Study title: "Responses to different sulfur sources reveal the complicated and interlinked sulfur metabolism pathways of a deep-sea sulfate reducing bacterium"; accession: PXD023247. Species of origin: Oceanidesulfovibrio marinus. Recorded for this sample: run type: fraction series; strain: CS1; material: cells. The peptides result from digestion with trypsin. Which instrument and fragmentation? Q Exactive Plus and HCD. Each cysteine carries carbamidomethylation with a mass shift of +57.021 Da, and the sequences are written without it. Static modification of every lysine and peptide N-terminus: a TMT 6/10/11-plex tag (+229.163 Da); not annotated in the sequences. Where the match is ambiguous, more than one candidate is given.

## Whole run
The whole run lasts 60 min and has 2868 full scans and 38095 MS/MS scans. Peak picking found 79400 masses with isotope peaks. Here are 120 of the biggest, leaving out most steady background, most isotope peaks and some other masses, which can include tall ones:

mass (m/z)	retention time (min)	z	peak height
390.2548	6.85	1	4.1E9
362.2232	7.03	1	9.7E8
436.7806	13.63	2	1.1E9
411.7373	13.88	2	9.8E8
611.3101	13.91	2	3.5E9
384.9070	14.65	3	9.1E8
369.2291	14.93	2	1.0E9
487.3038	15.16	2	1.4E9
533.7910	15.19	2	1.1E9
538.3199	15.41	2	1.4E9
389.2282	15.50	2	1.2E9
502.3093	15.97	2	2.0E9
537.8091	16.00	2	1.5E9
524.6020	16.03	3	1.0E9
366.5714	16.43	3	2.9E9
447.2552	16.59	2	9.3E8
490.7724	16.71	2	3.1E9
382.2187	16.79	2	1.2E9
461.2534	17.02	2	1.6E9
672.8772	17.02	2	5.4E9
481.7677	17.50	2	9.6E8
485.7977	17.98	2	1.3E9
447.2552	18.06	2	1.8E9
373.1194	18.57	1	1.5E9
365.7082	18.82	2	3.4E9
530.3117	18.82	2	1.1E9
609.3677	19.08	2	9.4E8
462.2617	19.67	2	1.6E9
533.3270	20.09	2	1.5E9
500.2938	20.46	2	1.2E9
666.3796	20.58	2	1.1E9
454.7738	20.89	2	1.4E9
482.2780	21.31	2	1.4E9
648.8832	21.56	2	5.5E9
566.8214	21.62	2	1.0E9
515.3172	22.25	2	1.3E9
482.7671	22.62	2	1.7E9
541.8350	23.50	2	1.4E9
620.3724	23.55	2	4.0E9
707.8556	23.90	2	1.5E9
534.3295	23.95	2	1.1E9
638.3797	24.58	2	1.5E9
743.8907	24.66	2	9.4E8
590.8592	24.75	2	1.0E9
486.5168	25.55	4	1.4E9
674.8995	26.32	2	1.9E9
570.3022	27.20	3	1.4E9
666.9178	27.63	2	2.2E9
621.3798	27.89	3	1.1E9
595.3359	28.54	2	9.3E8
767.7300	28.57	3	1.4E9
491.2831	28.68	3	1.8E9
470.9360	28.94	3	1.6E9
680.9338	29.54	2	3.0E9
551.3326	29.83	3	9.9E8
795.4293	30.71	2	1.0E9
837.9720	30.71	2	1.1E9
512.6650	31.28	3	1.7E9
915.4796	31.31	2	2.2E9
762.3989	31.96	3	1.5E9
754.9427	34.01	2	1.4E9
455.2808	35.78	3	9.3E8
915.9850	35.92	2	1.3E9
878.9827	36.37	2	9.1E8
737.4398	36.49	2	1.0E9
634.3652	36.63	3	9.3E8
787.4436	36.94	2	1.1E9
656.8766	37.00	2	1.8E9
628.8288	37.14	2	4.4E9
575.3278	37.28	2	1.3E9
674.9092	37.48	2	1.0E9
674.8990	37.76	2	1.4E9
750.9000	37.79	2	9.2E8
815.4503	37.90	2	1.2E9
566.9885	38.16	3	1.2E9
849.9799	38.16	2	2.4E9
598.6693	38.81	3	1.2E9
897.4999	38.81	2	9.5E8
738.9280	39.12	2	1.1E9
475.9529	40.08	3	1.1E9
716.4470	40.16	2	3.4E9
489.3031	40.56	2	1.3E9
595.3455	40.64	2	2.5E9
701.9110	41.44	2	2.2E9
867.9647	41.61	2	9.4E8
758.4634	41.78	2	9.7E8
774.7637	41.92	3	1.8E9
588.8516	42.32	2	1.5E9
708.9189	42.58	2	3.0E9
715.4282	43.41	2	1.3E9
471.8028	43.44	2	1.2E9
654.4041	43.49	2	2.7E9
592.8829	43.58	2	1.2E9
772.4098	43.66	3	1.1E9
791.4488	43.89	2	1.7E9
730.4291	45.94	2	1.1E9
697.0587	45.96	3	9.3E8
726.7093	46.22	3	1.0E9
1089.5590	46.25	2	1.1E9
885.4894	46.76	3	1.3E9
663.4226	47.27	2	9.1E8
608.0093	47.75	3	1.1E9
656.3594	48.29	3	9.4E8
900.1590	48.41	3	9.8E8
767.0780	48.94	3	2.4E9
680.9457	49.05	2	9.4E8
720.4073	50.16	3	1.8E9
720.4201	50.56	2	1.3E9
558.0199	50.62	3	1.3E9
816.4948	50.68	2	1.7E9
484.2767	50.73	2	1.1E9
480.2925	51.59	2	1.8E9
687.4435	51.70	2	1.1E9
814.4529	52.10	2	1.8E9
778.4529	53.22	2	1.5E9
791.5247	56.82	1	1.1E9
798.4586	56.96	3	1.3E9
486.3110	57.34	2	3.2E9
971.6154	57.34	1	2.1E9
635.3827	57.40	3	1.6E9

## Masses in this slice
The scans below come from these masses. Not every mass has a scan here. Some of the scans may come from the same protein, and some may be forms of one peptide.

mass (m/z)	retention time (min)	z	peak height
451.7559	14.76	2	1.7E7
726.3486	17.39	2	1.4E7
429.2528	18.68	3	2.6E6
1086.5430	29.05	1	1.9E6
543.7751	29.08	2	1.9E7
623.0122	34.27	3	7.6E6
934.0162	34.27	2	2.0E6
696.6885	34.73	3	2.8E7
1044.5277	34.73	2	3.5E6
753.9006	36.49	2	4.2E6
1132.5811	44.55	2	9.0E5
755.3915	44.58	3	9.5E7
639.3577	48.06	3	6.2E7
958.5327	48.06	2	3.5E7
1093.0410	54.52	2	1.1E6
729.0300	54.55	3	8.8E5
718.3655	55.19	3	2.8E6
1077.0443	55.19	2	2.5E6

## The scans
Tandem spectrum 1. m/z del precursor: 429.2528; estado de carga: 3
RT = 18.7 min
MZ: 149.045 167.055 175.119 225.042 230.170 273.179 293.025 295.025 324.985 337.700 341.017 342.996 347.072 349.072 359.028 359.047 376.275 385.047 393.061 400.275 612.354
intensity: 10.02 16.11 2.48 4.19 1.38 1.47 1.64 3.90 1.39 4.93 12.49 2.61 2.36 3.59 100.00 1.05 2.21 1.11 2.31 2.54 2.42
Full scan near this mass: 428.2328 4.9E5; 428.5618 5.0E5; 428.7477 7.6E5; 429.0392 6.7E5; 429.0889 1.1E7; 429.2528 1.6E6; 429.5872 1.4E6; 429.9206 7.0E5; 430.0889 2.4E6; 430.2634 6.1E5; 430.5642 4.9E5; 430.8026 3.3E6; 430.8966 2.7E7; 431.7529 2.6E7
Identified fragments: 175.12: y(1), 273.18: y(4)^2, 337.70: y(5)^2, 400.28: b(2), 612.35: b(4), 230.17: tag ion
Sequence: GIPDETLRR (confidence 0.90)
Source protein: HD family phosphohydrolase (DQK91_03820, A0A6P1ZL16)

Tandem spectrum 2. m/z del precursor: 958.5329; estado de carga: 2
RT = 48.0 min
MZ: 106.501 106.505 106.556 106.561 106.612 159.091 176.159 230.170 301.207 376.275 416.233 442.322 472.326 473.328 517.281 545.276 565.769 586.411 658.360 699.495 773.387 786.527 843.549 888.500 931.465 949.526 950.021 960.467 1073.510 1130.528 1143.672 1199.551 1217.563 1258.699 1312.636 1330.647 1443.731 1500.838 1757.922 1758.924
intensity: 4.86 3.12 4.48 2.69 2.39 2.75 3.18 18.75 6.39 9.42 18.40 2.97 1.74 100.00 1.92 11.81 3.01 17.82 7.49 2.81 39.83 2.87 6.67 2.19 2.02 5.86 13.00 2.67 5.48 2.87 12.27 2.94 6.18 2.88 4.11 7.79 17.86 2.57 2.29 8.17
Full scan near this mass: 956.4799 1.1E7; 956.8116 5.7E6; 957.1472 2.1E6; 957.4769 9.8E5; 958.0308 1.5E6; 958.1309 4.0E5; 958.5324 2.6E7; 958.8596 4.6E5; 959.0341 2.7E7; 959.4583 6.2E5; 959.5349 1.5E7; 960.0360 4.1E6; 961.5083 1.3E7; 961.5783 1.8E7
Identified fragments: 376.28: y(1), 473.33: y(2), 586.41: y(3), 699.50: y(4), 786.53: y(5), 843.55: y(6), 1143.67: y(8), 1258.70: y(9), 301.21: b(1), 416.23: b(2), 545.28: b(3), 658.36: b(4), 773.39: b(5), 1073.51: b(7), 1130.53: b(8), 1217.56: b(9), 1330.65: b(10), 1443.73: b(11), 1199.55: b(9)-H2O, 1312.64: b(10)-H2O, 517.28: a(3), 949.53: prec-H2O^2, 950.02: prec-NH3^2, 159.09: W immonium, 230.17: tag ion
Sequence: ADELDWNGSILPK (confidence 0.99)
Source protein: PRC-barrel domain containing protein (E8L03_03620, A0ABX6NBU9)

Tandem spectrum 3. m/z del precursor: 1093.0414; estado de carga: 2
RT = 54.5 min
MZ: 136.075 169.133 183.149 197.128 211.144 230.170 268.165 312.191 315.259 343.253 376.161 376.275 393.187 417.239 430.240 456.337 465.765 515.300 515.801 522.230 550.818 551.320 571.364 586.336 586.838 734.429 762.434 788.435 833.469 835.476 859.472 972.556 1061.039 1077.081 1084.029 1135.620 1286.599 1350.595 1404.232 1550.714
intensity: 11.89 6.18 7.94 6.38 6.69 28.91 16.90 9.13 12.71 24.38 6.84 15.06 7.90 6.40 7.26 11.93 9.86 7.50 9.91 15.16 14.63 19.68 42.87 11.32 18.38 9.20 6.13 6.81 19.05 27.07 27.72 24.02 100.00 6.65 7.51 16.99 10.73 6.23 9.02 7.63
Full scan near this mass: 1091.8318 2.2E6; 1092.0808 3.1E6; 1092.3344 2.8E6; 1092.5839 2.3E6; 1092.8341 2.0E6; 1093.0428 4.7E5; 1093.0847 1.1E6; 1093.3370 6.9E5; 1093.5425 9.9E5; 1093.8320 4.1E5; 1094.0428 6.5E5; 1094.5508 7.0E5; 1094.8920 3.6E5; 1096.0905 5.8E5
Identified fragments: 393.19: y(2), 522.23: y(3), 1350.60: y(10), 343.25: b(1), 456.34: b(2), 571.36: b(3), 734.43: b(4), 835.48: b(5), 376.16: y(2)-NH3, 1286.60: y(10)-CH4SO, 1550.71: y(12)-CH4SO, 315.26: a(1), 1061.04: prec-CH4SO^2, 1084.03: prec-H2O^2, 312.19: TPI internal, 136.08: Y immonium, 230.17: tag ion
Sequence: ILDYTPINEIM(+15.99)DEW(+31.99)R (confidence 0.85)
Source protein: HD family phosphohydrolase (DQK91_03820, A0A6P1ZL16)

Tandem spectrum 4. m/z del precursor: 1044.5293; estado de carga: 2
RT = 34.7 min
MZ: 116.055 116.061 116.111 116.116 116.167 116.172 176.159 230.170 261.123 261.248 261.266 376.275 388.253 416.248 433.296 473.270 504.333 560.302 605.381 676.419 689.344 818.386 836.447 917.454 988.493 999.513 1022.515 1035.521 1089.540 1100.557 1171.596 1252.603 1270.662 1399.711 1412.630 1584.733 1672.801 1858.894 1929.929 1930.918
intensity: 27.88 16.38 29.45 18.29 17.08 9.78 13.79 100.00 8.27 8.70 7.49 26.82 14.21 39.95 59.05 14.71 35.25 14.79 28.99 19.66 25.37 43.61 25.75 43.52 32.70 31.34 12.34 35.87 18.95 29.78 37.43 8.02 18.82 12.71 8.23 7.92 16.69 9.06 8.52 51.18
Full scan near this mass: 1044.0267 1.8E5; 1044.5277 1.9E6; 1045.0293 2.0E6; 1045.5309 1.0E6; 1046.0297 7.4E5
Identified fragments: 376.28: y(1), 433.30: y(2), 504.33: y(3), 605.38: y(4), 676.42: y(5), 836.45: y(6), 999.51: y(7), 1100.56: y(8), 1171.60: y(9), 1270.66: y(10), 1399.71: y(11), 1672.80: y(14), 416.25: b(1), 473.27: b(2), 560.30: b(3), 689.34: b(4), 818.39: b(5), 917.45: b(6), 988.49: b(7), 1089.54: b(8), 1252.60: b(9), 1412.63: b(10), 388.25: a(1), 1035.52: prec-H2O^2, 230.17: tag ion
Sequence: WGSEEVATYCATAGK (confidence 0.99)
Source protein: PRC-barrel domain containing protein (E8L03_03620, A0ABX6NBU9)

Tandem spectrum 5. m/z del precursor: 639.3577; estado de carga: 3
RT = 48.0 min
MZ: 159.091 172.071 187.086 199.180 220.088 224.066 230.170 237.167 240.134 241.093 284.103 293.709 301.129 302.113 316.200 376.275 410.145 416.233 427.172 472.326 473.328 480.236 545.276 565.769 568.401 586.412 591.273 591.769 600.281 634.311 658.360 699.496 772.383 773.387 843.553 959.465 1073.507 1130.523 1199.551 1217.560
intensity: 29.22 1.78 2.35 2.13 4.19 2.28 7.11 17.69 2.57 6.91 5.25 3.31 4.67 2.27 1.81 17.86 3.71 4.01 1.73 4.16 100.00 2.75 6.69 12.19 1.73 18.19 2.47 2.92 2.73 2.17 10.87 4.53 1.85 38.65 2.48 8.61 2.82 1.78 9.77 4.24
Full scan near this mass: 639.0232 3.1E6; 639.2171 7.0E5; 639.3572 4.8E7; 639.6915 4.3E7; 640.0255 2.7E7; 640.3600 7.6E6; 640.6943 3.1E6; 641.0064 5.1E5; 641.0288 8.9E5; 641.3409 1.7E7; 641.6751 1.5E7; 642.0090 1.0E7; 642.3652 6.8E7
The same neutral mass as scan 2, in a different charge state and at about the same time. Shared peaks include scan 2's b(7), b(8), b(9), y(1), y(2), y(3), y(4) and y(6).
Identified fragments: 376.28: y(1), 473.33: y(2), 237.17: y(2)^2, 586.41: y(3), 293.71: y(3)^2, 699.50: y(4), 843.55: y(6), 416.23: b(2), 545.28: b(3), 658.36: b(4), 773.39: b(5), 959.47: b(6), 1073.51: b(7), 1130.52: b(8), 1217.56: b(9), 568.40: y(3)-H2O, 1199.55: b(9)-H2O, 172.07: NG internal, 301.13: WN internal, 302.11: DW internal, 159.09: W immonium, 230.17: tag ion
Sequence: ADELDWNGSILPK (confidence 0.99)
Source protein: PRC-barrel domain containing protein (E8L03_03620, A0ABX6NBU9)

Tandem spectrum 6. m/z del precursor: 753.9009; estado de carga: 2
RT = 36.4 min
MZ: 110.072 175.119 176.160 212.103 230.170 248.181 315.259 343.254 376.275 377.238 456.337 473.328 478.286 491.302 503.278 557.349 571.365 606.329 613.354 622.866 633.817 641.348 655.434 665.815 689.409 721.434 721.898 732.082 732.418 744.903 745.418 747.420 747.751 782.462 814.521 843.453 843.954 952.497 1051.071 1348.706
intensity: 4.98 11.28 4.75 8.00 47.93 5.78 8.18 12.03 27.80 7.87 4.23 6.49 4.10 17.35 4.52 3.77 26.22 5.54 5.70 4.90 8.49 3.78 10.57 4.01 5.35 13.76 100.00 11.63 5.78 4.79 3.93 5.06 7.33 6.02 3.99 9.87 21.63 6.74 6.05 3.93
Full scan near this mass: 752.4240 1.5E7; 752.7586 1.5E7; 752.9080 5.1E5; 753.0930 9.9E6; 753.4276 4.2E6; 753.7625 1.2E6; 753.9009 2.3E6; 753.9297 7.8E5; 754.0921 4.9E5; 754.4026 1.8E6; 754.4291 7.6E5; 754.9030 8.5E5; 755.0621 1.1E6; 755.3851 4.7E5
Identified fragments: 376.28: y(1), 491.30: y(2), 606.33: y(3), 377.24: b(1), 478.29: b(2), 641.35: b(3), 952.50: b(6)-CH4SO, 613.35: a(3), 721.90: prec-CH4SO^2, 230.17: tag ion
Sequence: FTYM(+15.99)LN(+0.98)DK (confidence 0.99)
Source protein: HD family phosphohydrolase (DQK91_03820, A0A6P1ZL16)

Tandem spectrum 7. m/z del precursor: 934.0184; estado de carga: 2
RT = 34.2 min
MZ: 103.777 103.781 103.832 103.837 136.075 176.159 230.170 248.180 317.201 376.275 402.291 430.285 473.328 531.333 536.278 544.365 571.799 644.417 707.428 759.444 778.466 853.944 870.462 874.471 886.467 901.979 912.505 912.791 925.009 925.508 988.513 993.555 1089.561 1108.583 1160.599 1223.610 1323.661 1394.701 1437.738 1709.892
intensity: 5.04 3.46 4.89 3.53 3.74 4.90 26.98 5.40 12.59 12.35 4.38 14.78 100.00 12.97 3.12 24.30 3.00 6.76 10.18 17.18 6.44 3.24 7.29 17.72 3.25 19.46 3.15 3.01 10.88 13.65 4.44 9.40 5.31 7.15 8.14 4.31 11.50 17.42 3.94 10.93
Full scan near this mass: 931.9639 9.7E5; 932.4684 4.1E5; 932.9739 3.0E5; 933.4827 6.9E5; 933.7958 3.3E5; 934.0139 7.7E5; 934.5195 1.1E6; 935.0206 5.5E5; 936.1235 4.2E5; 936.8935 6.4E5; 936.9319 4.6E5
Identified fragments: 376.28: y(1), 473.33: y(2), 544.37: y(3), 707.43: y(4), 778.47: y(5), 993.56: y(7), 1108.58: y(8), 1223.61: y(9), 1437.74: y(11), 317.20: b(1), 430.29: b(2), 531.33: b(3), 644.42: b(4), 759.44: b(5), 874.47: b(6), 988.51: b(7), 1089.56: b(8), 1160.60: b(9), 1323.66: b(10), 1394.70: b(11), 402.29: a(2), 925.01: prec-H2O^2, 925.51: prec-NH3^2, 136.08: Y immonium, 230.17: tag ion
Sequence: SITLDDNTAYAPK (confidence 0.99)
Source protein: PRC-barrel domain containing protein (E8L03_03620, A0ABX6NBU9)

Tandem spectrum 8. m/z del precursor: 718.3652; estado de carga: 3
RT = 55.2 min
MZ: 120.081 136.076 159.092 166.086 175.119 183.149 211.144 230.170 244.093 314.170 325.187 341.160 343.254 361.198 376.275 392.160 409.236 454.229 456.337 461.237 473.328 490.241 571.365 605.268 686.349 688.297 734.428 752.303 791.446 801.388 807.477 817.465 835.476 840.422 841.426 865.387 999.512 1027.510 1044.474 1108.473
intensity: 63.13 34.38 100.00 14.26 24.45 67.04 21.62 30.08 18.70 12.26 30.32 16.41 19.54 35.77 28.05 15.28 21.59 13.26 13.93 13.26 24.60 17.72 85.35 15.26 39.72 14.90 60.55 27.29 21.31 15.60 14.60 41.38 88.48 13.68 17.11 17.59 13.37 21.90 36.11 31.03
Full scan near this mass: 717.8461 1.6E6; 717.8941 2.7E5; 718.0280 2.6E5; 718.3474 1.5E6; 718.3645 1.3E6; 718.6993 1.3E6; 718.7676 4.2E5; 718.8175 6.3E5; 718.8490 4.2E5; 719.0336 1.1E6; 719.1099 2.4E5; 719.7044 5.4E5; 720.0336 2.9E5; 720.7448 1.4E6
Relative to scan 3, the neutral mass is about 31.99 Da lighter. Shared peaks include scan 3's b(1), b(2), b(3), b(4) and b(5). Moved by the same mass: scan 3's y(2) to 361.20, y(3) to 490.24.
Identified fragments: 175.12: y(1), 361.20: y(2), 490.24: y(3), 605.27: y(4), 752.30: y(5), 865.39: y(6), 1108.47: y(8), 343.25: b(1), 456.34: b(2), 571.37: b(3), 734.43: b(4), 835.48: b(5), 801.39: y(6)-CH4SO, 1044.47: y(8)-CH4SO, 817.47: b(5)-H2O, 807.48: a(5), 183.15: PI-CO internal, 211.14: PI internal, 244.09: NE internal, 325.19: PIN internal, 454.23: PINE internal, 136.08: Y immonium, 159.09: W immonium, 230.17: tag ion
Sequence: ILDYTPINEIM(+15.99)DEWR (confidence 0.99)
Source protein: HD family phosphohydrolase (DQK91_03820, A0A6P1ZL16)

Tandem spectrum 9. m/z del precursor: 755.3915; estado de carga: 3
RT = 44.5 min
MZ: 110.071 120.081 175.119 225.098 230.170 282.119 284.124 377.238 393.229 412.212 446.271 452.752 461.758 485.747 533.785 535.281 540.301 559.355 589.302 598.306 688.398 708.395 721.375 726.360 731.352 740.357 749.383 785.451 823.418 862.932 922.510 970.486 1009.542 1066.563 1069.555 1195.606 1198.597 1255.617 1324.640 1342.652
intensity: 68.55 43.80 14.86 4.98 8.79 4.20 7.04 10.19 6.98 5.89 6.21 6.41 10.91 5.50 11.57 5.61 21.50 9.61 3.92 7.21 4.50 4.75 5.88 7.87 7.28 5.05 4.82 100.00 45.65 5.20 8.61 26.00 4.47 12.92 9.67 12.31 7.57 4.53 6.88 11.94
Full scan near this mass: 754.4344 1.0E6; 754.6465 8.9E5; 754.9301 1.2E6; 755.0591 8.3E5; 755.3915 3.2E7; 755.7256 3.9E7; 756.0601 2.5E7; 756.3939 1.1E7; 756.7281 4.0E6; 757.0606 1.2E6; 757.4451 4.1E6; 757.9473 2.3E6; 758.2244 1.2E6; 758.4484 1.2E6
Identified fragments: 175.12: y(1), 446.27: y(4), 559.36: y(5), 688.40: y(6), 785.45: y(7), 393.23: y(7)^2, 922.51: y(8), 461.76: y(8)^2, 1009.54: y(9), 1066.56: y(10), 533.79: y(10)^2, 1195.61: y(11), 598.31: y(11)^2, 721.38: y(13)^2, 862.93: y(16)^2, 377.24: b(1), 540.30: b(2), 708.40: b(4), 823.42: b(5), 970.49: b(6), 1069.56: b(7), 1198.60: b(8), 1255.62: b(9), 1342.65: b(10), 740.36: b(11)^2, 452.75: y(8)-H2O^2, 589.30: y(11)-H2O^2, 1324.64: b(10)-H2O, 731.35: b(11)-H2O^2, 749.38: prec-H2O^3, 225.10: SH internal, 282.12: GSH internal, 284.12: PAD internal, 110.07: H immonium, 120.08: F immonium, 230.17: tag ion
Sequence: FYPADFVEGSHPEITVAR (confidence 0.99)
Source protein: HD family phosphohydrolase (DQK91_03820, A0A6P1ZL16)

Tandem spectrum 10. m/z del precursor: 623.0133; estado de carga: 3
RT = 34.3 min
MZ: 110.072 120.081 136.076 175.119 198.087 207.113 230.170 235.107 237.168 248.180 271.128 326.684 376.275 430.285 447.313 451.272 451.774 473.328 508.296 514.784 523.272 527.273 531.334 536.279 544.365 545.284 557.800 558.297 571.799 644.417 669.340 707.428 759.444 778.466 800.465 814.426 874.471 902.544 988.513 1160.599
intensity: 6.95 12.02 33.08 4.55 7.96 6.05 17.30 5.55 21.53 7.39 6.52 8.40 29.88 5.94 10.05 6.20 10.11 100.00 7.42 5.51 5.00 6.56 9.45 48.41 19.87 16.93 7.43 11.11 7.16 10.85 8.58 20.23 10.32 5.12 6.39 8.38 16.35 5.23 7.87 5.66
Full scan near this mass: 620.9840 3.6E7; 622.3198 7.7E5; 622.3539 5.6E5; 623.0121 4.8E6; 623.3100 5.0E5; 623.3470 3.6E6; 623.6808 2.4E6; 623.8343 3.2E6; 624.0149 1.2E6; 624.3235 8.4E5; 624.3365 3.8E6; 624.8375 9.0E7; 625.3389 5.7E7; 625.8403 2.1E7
Same neutral mass as scan 7, in a different charge state and at about the same time. The peaks in common include that scan's b(6), b(7), b(9), y(1), y(2), y(3), y(4) and y(5).
Identified fragments: 376.28: y(1), 473.33: y(2), 237.17: y(2)^2, 544.37: y(3), 707.43: y(4), 778.47: y(5), 430.29: b(2), 531.33: b(3), 644.42: b(4), 759.44: b(5), 874.47: b(6), 988.51: b(7), 1160.60: b(9), 207.11: AY-CO internal, 235.11: AY internal, 136.08: Y immonium, 230.17: tag ion
Sequence: SITLDDNTAYAPK (confidence 0.99)
Source protein: PRC-barrel domain containing protein (E8L03_03620, A0ABX6NBU9)

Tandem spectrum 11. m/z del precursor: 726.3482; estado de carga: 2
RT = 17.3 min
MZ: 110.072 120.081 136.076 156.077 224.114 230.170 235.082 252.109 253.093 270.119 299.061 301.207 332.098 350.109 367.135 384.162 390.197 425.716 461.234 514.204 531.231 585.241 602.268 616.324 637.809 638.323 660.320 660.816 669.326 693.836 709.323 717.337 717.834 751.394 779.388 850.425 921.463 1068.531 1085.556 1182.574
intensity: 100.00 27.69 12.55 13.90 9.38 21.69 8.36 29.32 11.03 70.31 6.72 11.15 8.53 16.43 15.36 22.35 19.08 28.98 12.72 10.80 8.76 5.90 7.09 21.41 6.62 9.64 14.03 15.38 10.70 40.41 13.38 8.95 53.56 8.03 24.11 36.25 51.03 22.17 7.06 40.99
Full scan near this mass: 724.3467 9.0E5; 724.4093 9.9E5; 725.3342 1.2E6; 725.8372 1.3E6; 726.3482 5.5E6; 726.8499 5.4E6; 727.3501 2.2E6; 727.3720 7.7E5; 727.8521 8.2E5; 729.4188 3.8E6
Identified fragments: 270.12: y(2), 384.16: y(3), 531.23: y(4), 602.27: y(5), 301.21: b(1), 616.32: b(5), 779.39: b(6), 850.43: b(7), 921.46: b(8), 1068.53: b(9), 1182.57: b(10), 660.32: b(11)^2, 252.11: y(2)-H2O, 253.09: y(2)-NH3, 367.14: y(3)-NH3, 514.20: y(4)-NH3, 585.24: y(5)-NH3, 751.39: a(6), 717.34: prec-H2O^2, 717.83: prec-NH3^2, 110.07: H immonium, 120.08: F immonium, 136.08: Y immonium, 230.17: tag ion, 660.82: b(11)^2+i
Sequence: ASGGNYAAFNHN (confidence 0.99)
Source protein: HD family phosphohydrolase (DQK91_03820, A0A6P1ZL16)

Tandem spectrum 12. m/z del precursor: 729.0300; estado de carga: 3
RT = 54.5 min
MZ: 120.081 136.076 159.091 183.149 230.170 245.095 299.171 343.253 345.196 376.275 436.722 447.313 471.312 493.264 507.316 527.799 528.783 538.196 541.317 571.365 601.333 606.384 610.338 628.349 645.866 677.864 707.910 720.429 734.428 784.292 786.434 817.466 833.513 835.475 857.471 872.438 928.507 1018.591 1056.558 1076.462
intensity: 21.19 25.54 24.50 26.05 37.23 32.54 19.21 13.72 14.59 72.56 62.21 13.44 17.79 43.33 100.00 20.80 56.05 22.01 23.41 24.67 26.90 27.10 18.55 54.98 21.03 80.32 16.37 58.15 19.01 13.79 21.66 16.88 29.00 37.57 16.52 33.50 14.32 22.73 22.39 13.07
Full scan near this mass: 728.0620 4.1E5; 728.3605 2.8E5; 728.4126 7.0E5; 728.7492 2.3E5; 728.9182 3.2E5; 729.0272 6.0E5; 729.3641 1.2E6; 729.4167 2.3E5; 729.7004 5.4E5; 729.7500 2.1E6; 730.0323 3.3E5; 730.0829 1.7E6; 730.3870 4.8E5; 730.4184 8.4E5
Identified fragments: 784.29: y(5), 343.25: b(1), 571.37: b(3), 734.43: b(4), 835.48: b(5), 1076.46: y(8)-CH4SO, 817.47: b(5)-H2O, 136.08: Y immonium, 159.09: W immonium, 230.17: tag ion
Sequence: ILDYTPINEIM(+15.99)DEW(+31.99)R (confidence 0.35)
Source protein: HD family phosphohydrolase (DQK91_03820, A0A6P1ZL16), if the peptide is right

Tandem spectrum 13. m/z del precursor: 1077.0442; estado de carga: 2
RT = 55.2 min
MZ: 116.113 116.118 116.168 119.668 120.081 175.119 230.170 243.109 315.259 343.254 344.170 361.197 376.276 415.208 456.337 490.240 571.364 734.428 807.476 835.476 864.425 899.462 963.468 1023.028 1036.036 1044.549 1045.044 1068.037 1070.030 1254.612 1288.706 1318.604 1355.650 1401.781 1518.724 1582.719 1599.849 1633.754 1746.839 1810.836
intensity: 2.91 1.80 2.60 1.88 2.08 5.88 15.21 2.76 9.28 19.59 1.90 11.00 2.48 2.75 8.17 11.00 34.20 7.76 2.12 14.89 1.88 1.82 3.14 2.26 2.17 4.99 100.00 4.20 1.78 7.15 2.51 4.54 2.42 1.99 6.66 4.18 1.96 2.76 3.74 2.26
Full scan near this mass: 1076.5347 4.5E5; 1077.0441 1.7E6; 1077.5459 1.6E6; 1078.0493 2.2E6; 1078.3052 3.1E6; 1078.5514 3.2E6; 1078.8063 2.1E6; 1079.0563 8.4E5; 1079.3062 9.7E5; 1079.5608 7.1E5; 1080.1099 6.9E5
Same neutral mass as scan 8, at another charge and at about the same time. The peaks in common include scan 8's b(1), b(2), b(3), b(4), b(5), y(1), y(2) and y(3).
Identified fragments: 175.12: y(1), 361.20: y(2), 490.24: y(3), 1318.60: y(10), 1582.72: y(12), 1810.84: y(14), 343.25: b(1), 456.34: b(2), 571.36: b(3), 734.43: b(4), 835.48: b(5), 1288.71: b(9), 1401.78: b(10), 344.17: y(2)-NH3, 1254.61: y(10)-CH4SO, 1355.65: y(11)-CH4SO, 1518.72: y(12)-CH4SO, 1633.75: y(13)-CH4SO, 1746.84: y(14)-CH4SO, 1599.85: b(12)-CH4SO, 315.26: a(1), 807.48: a(5), 1045.04: prec-CH4SO^2, 1068.04: prec-H2O^2, 230.17: tag ion
Sequence: ILDYTPINEIM(+15.99)DEWR (confidence 0.99)
Source protein: HD family phosphohydrolase (DQK91_03820, A0A6P1ZL16)

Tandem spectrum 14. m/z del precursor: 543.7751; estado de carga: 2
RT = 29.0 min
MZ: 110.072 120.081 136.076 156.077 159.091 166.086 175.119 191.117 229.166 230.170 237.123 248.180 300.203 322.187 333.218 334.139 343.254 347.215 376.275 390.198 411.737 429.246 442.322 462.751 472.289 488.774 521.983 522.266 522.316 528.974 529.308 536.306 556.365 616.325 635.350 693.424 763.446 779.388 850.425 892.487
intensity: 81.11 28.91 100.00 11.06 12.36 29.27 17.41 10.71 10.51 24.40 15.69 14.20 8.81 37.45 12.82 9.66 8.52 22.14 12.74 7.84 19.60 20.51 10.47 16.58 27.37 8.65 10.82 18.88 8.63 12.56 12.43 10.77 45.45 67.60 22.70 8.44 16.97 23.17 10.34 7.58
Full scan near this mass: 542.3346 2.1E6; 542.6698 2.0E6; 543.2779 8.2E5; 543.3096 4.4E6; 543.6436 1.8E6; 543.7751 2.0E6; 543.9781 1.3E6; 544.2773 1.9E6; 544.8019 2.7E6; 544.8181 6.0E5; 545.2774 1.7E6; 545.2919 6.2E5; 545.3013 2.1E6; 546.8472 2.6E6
Compared with scan 11, this peptide measures about 365.15 Da lighter. The peaks in common include that scan's b(5), b(6) and b(7). Shifted by that mass: that scan's y(4) to 166.09 (y(1) here), y(5) to 237.12 (y(2) here).
Identified fragments: 166.09: y(1), 237.12: y(2), 616.33: b(5), 779.39: b(6), 850.43: b(7), 120.08: F immonium, 136.08: Y immonium, 230.17: tag ion
Sequence: ASGGNYAAF (confidence 0.98)
Source protein: HD family phosphohydrolase (DQK91_03820, A0A6P1ZL16)

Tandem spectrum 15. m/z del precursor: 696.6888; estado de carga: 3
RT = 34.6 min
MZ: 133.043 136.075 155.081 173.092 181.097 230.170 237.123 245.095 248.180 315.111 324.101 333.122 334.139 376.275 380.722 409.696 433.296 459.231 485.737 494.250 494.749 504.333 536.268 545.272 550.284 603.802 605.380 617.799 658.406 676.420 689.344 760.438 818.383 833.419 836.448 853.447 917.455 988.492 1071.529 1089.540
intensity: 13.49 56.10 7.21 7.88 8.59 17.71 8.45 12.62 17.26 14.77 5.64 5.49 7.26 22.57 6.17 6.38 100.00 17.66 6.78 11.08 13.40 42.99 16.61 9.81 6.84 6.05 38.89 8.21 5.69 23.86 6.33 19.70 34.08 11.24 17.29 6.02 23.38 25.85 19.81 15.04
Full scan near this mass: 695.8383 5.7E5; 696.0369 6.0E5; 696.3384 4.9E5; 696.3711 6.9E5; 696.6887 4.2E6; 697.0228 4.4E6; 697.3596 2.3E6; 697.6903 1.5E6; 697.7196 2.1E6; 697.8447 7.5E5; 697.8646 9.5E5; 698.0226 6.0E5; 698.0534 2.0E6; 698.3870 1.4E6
Same neutral mass as scan 4, at another charge and at about the same time. Recurring here: scan 4's b(7), b(8), y(1), y(2), y(3), y(4), y(5) and y(6).
Identified fragments: 376.28: y(1), 433.30: y(2), 504.33: y(3), 605.38: y(4), 676.42: y(5), 836.45: y(6), 689.34: b(4), 818.38: b(5), 917.46: b(6), 988.49: b(7), 1089.54: b(8), 658.41: y(5)-H2O, 1071.53: b(8)-H2O, 155.08: AT-H2O internal, 173.09: AT internal, 315.11: CAT-H2O internal, 324.10: YC internal, 333.12: CAT internal, 133.04: C(cam) immonium, 136.08: Y immonium, 230.17: tag ion
Sequence: WGSEEVATYCATAGK (confidence 0.99)
Source protein: PRC-barrel domain containing protein (E8L03_03620, A0ABX6NBU9)

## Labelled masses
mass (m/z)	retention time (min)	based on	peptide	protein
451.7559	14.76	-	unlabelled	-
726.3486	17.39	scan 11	ASGGNYAAFNHN	HD family phosphohydrolase (A0A6P1ZL16)
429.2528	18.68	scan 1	GIPDETLRR	HD family phosphohydrolase (A0A6P1ZL16)
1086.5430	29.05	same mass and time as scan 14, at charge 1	ASGGNYAAF	HD family phosphohydrolase (A0A6P1ZL16)
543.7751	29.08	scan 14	ASGGNYAAF	HD family phosphohydrolase (A0A6P1ZL16)
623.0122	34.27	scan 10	SITLDDNTAYAPK	PRC-barrel domain containing protein (A0ABX6NBU9)
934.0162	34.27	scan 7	SITLDDNTAYAPK	PRC-barrel domain containing protein (A0ABX6NBU9)
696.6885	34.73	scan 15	WGSEEVATYCATAGK	PRC-barrel domain containing protein (A0ABX6NBU9)
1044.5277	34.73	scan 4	WGSEEVATYCATAGK	PRC-barrel domain containing protein (A0ABX6NBU9)
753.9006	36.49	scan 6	FTYM(+15.99)LN(+0.98)DK	HD family phosphohydrolase (A0A6P1ZL16)
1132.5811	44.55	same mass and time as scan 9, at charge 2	FYPADFVEGSHPEITVAR	HD family phosphohydrolase (A0A6P1ZL16)
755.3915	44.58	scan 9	FYPADFVEGSHPEITVAR	HD family phosphohydrolase (A0A6P1ZL16)
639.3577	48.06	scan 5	ADELDWNGSILPK	PRC-barrel domain containing protein (A0ABX6NBU9)
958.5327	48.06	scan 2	ADELDWNGSILPK	PRC-barrel domain containing protein (A0ABX6NBU9)
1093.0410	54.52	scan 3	ILDYTPINEIM(+15.99)DEW(+31.99)R	HD family phosphohydrolase (A0A6P1ZL16)
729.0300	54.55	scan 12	ILDYTPINEIM(+15.99)DEW(+31.99)R (only a guess)	HD family phosphohydrolase (A0A6P1ZL16), if the peptide is right
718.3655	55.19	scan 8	ILDYTPINEIM(+15.99)DEWR	HD family phosphohydrolase (A0A6P1ZL16)
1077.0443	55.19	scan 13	ILDYTPINEIM(+15.99)DEWR	HD family phosphohydrolase (A0A6P1ZL16)

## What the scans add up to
- Scans 1, 3, 6, 8, 9, 11, 13 and 14: 6 peptides of HD family phosphohydrolase (DQK91_03820, A0A6P1ZL16). These scans cover residues 84-101, 144-152, 186-200, 328-335 and 359-370 of its 439 residues. Scan 12 may belong here too.
- Scans 2, 4, 5, 7, 10 and 15: 3 peptides of PRC-barrel domain containing protein (E8L03_03620, A0ABX6NBU9). These scans cover residues 135-147, 152-166 and 290-302 of its 319 residues.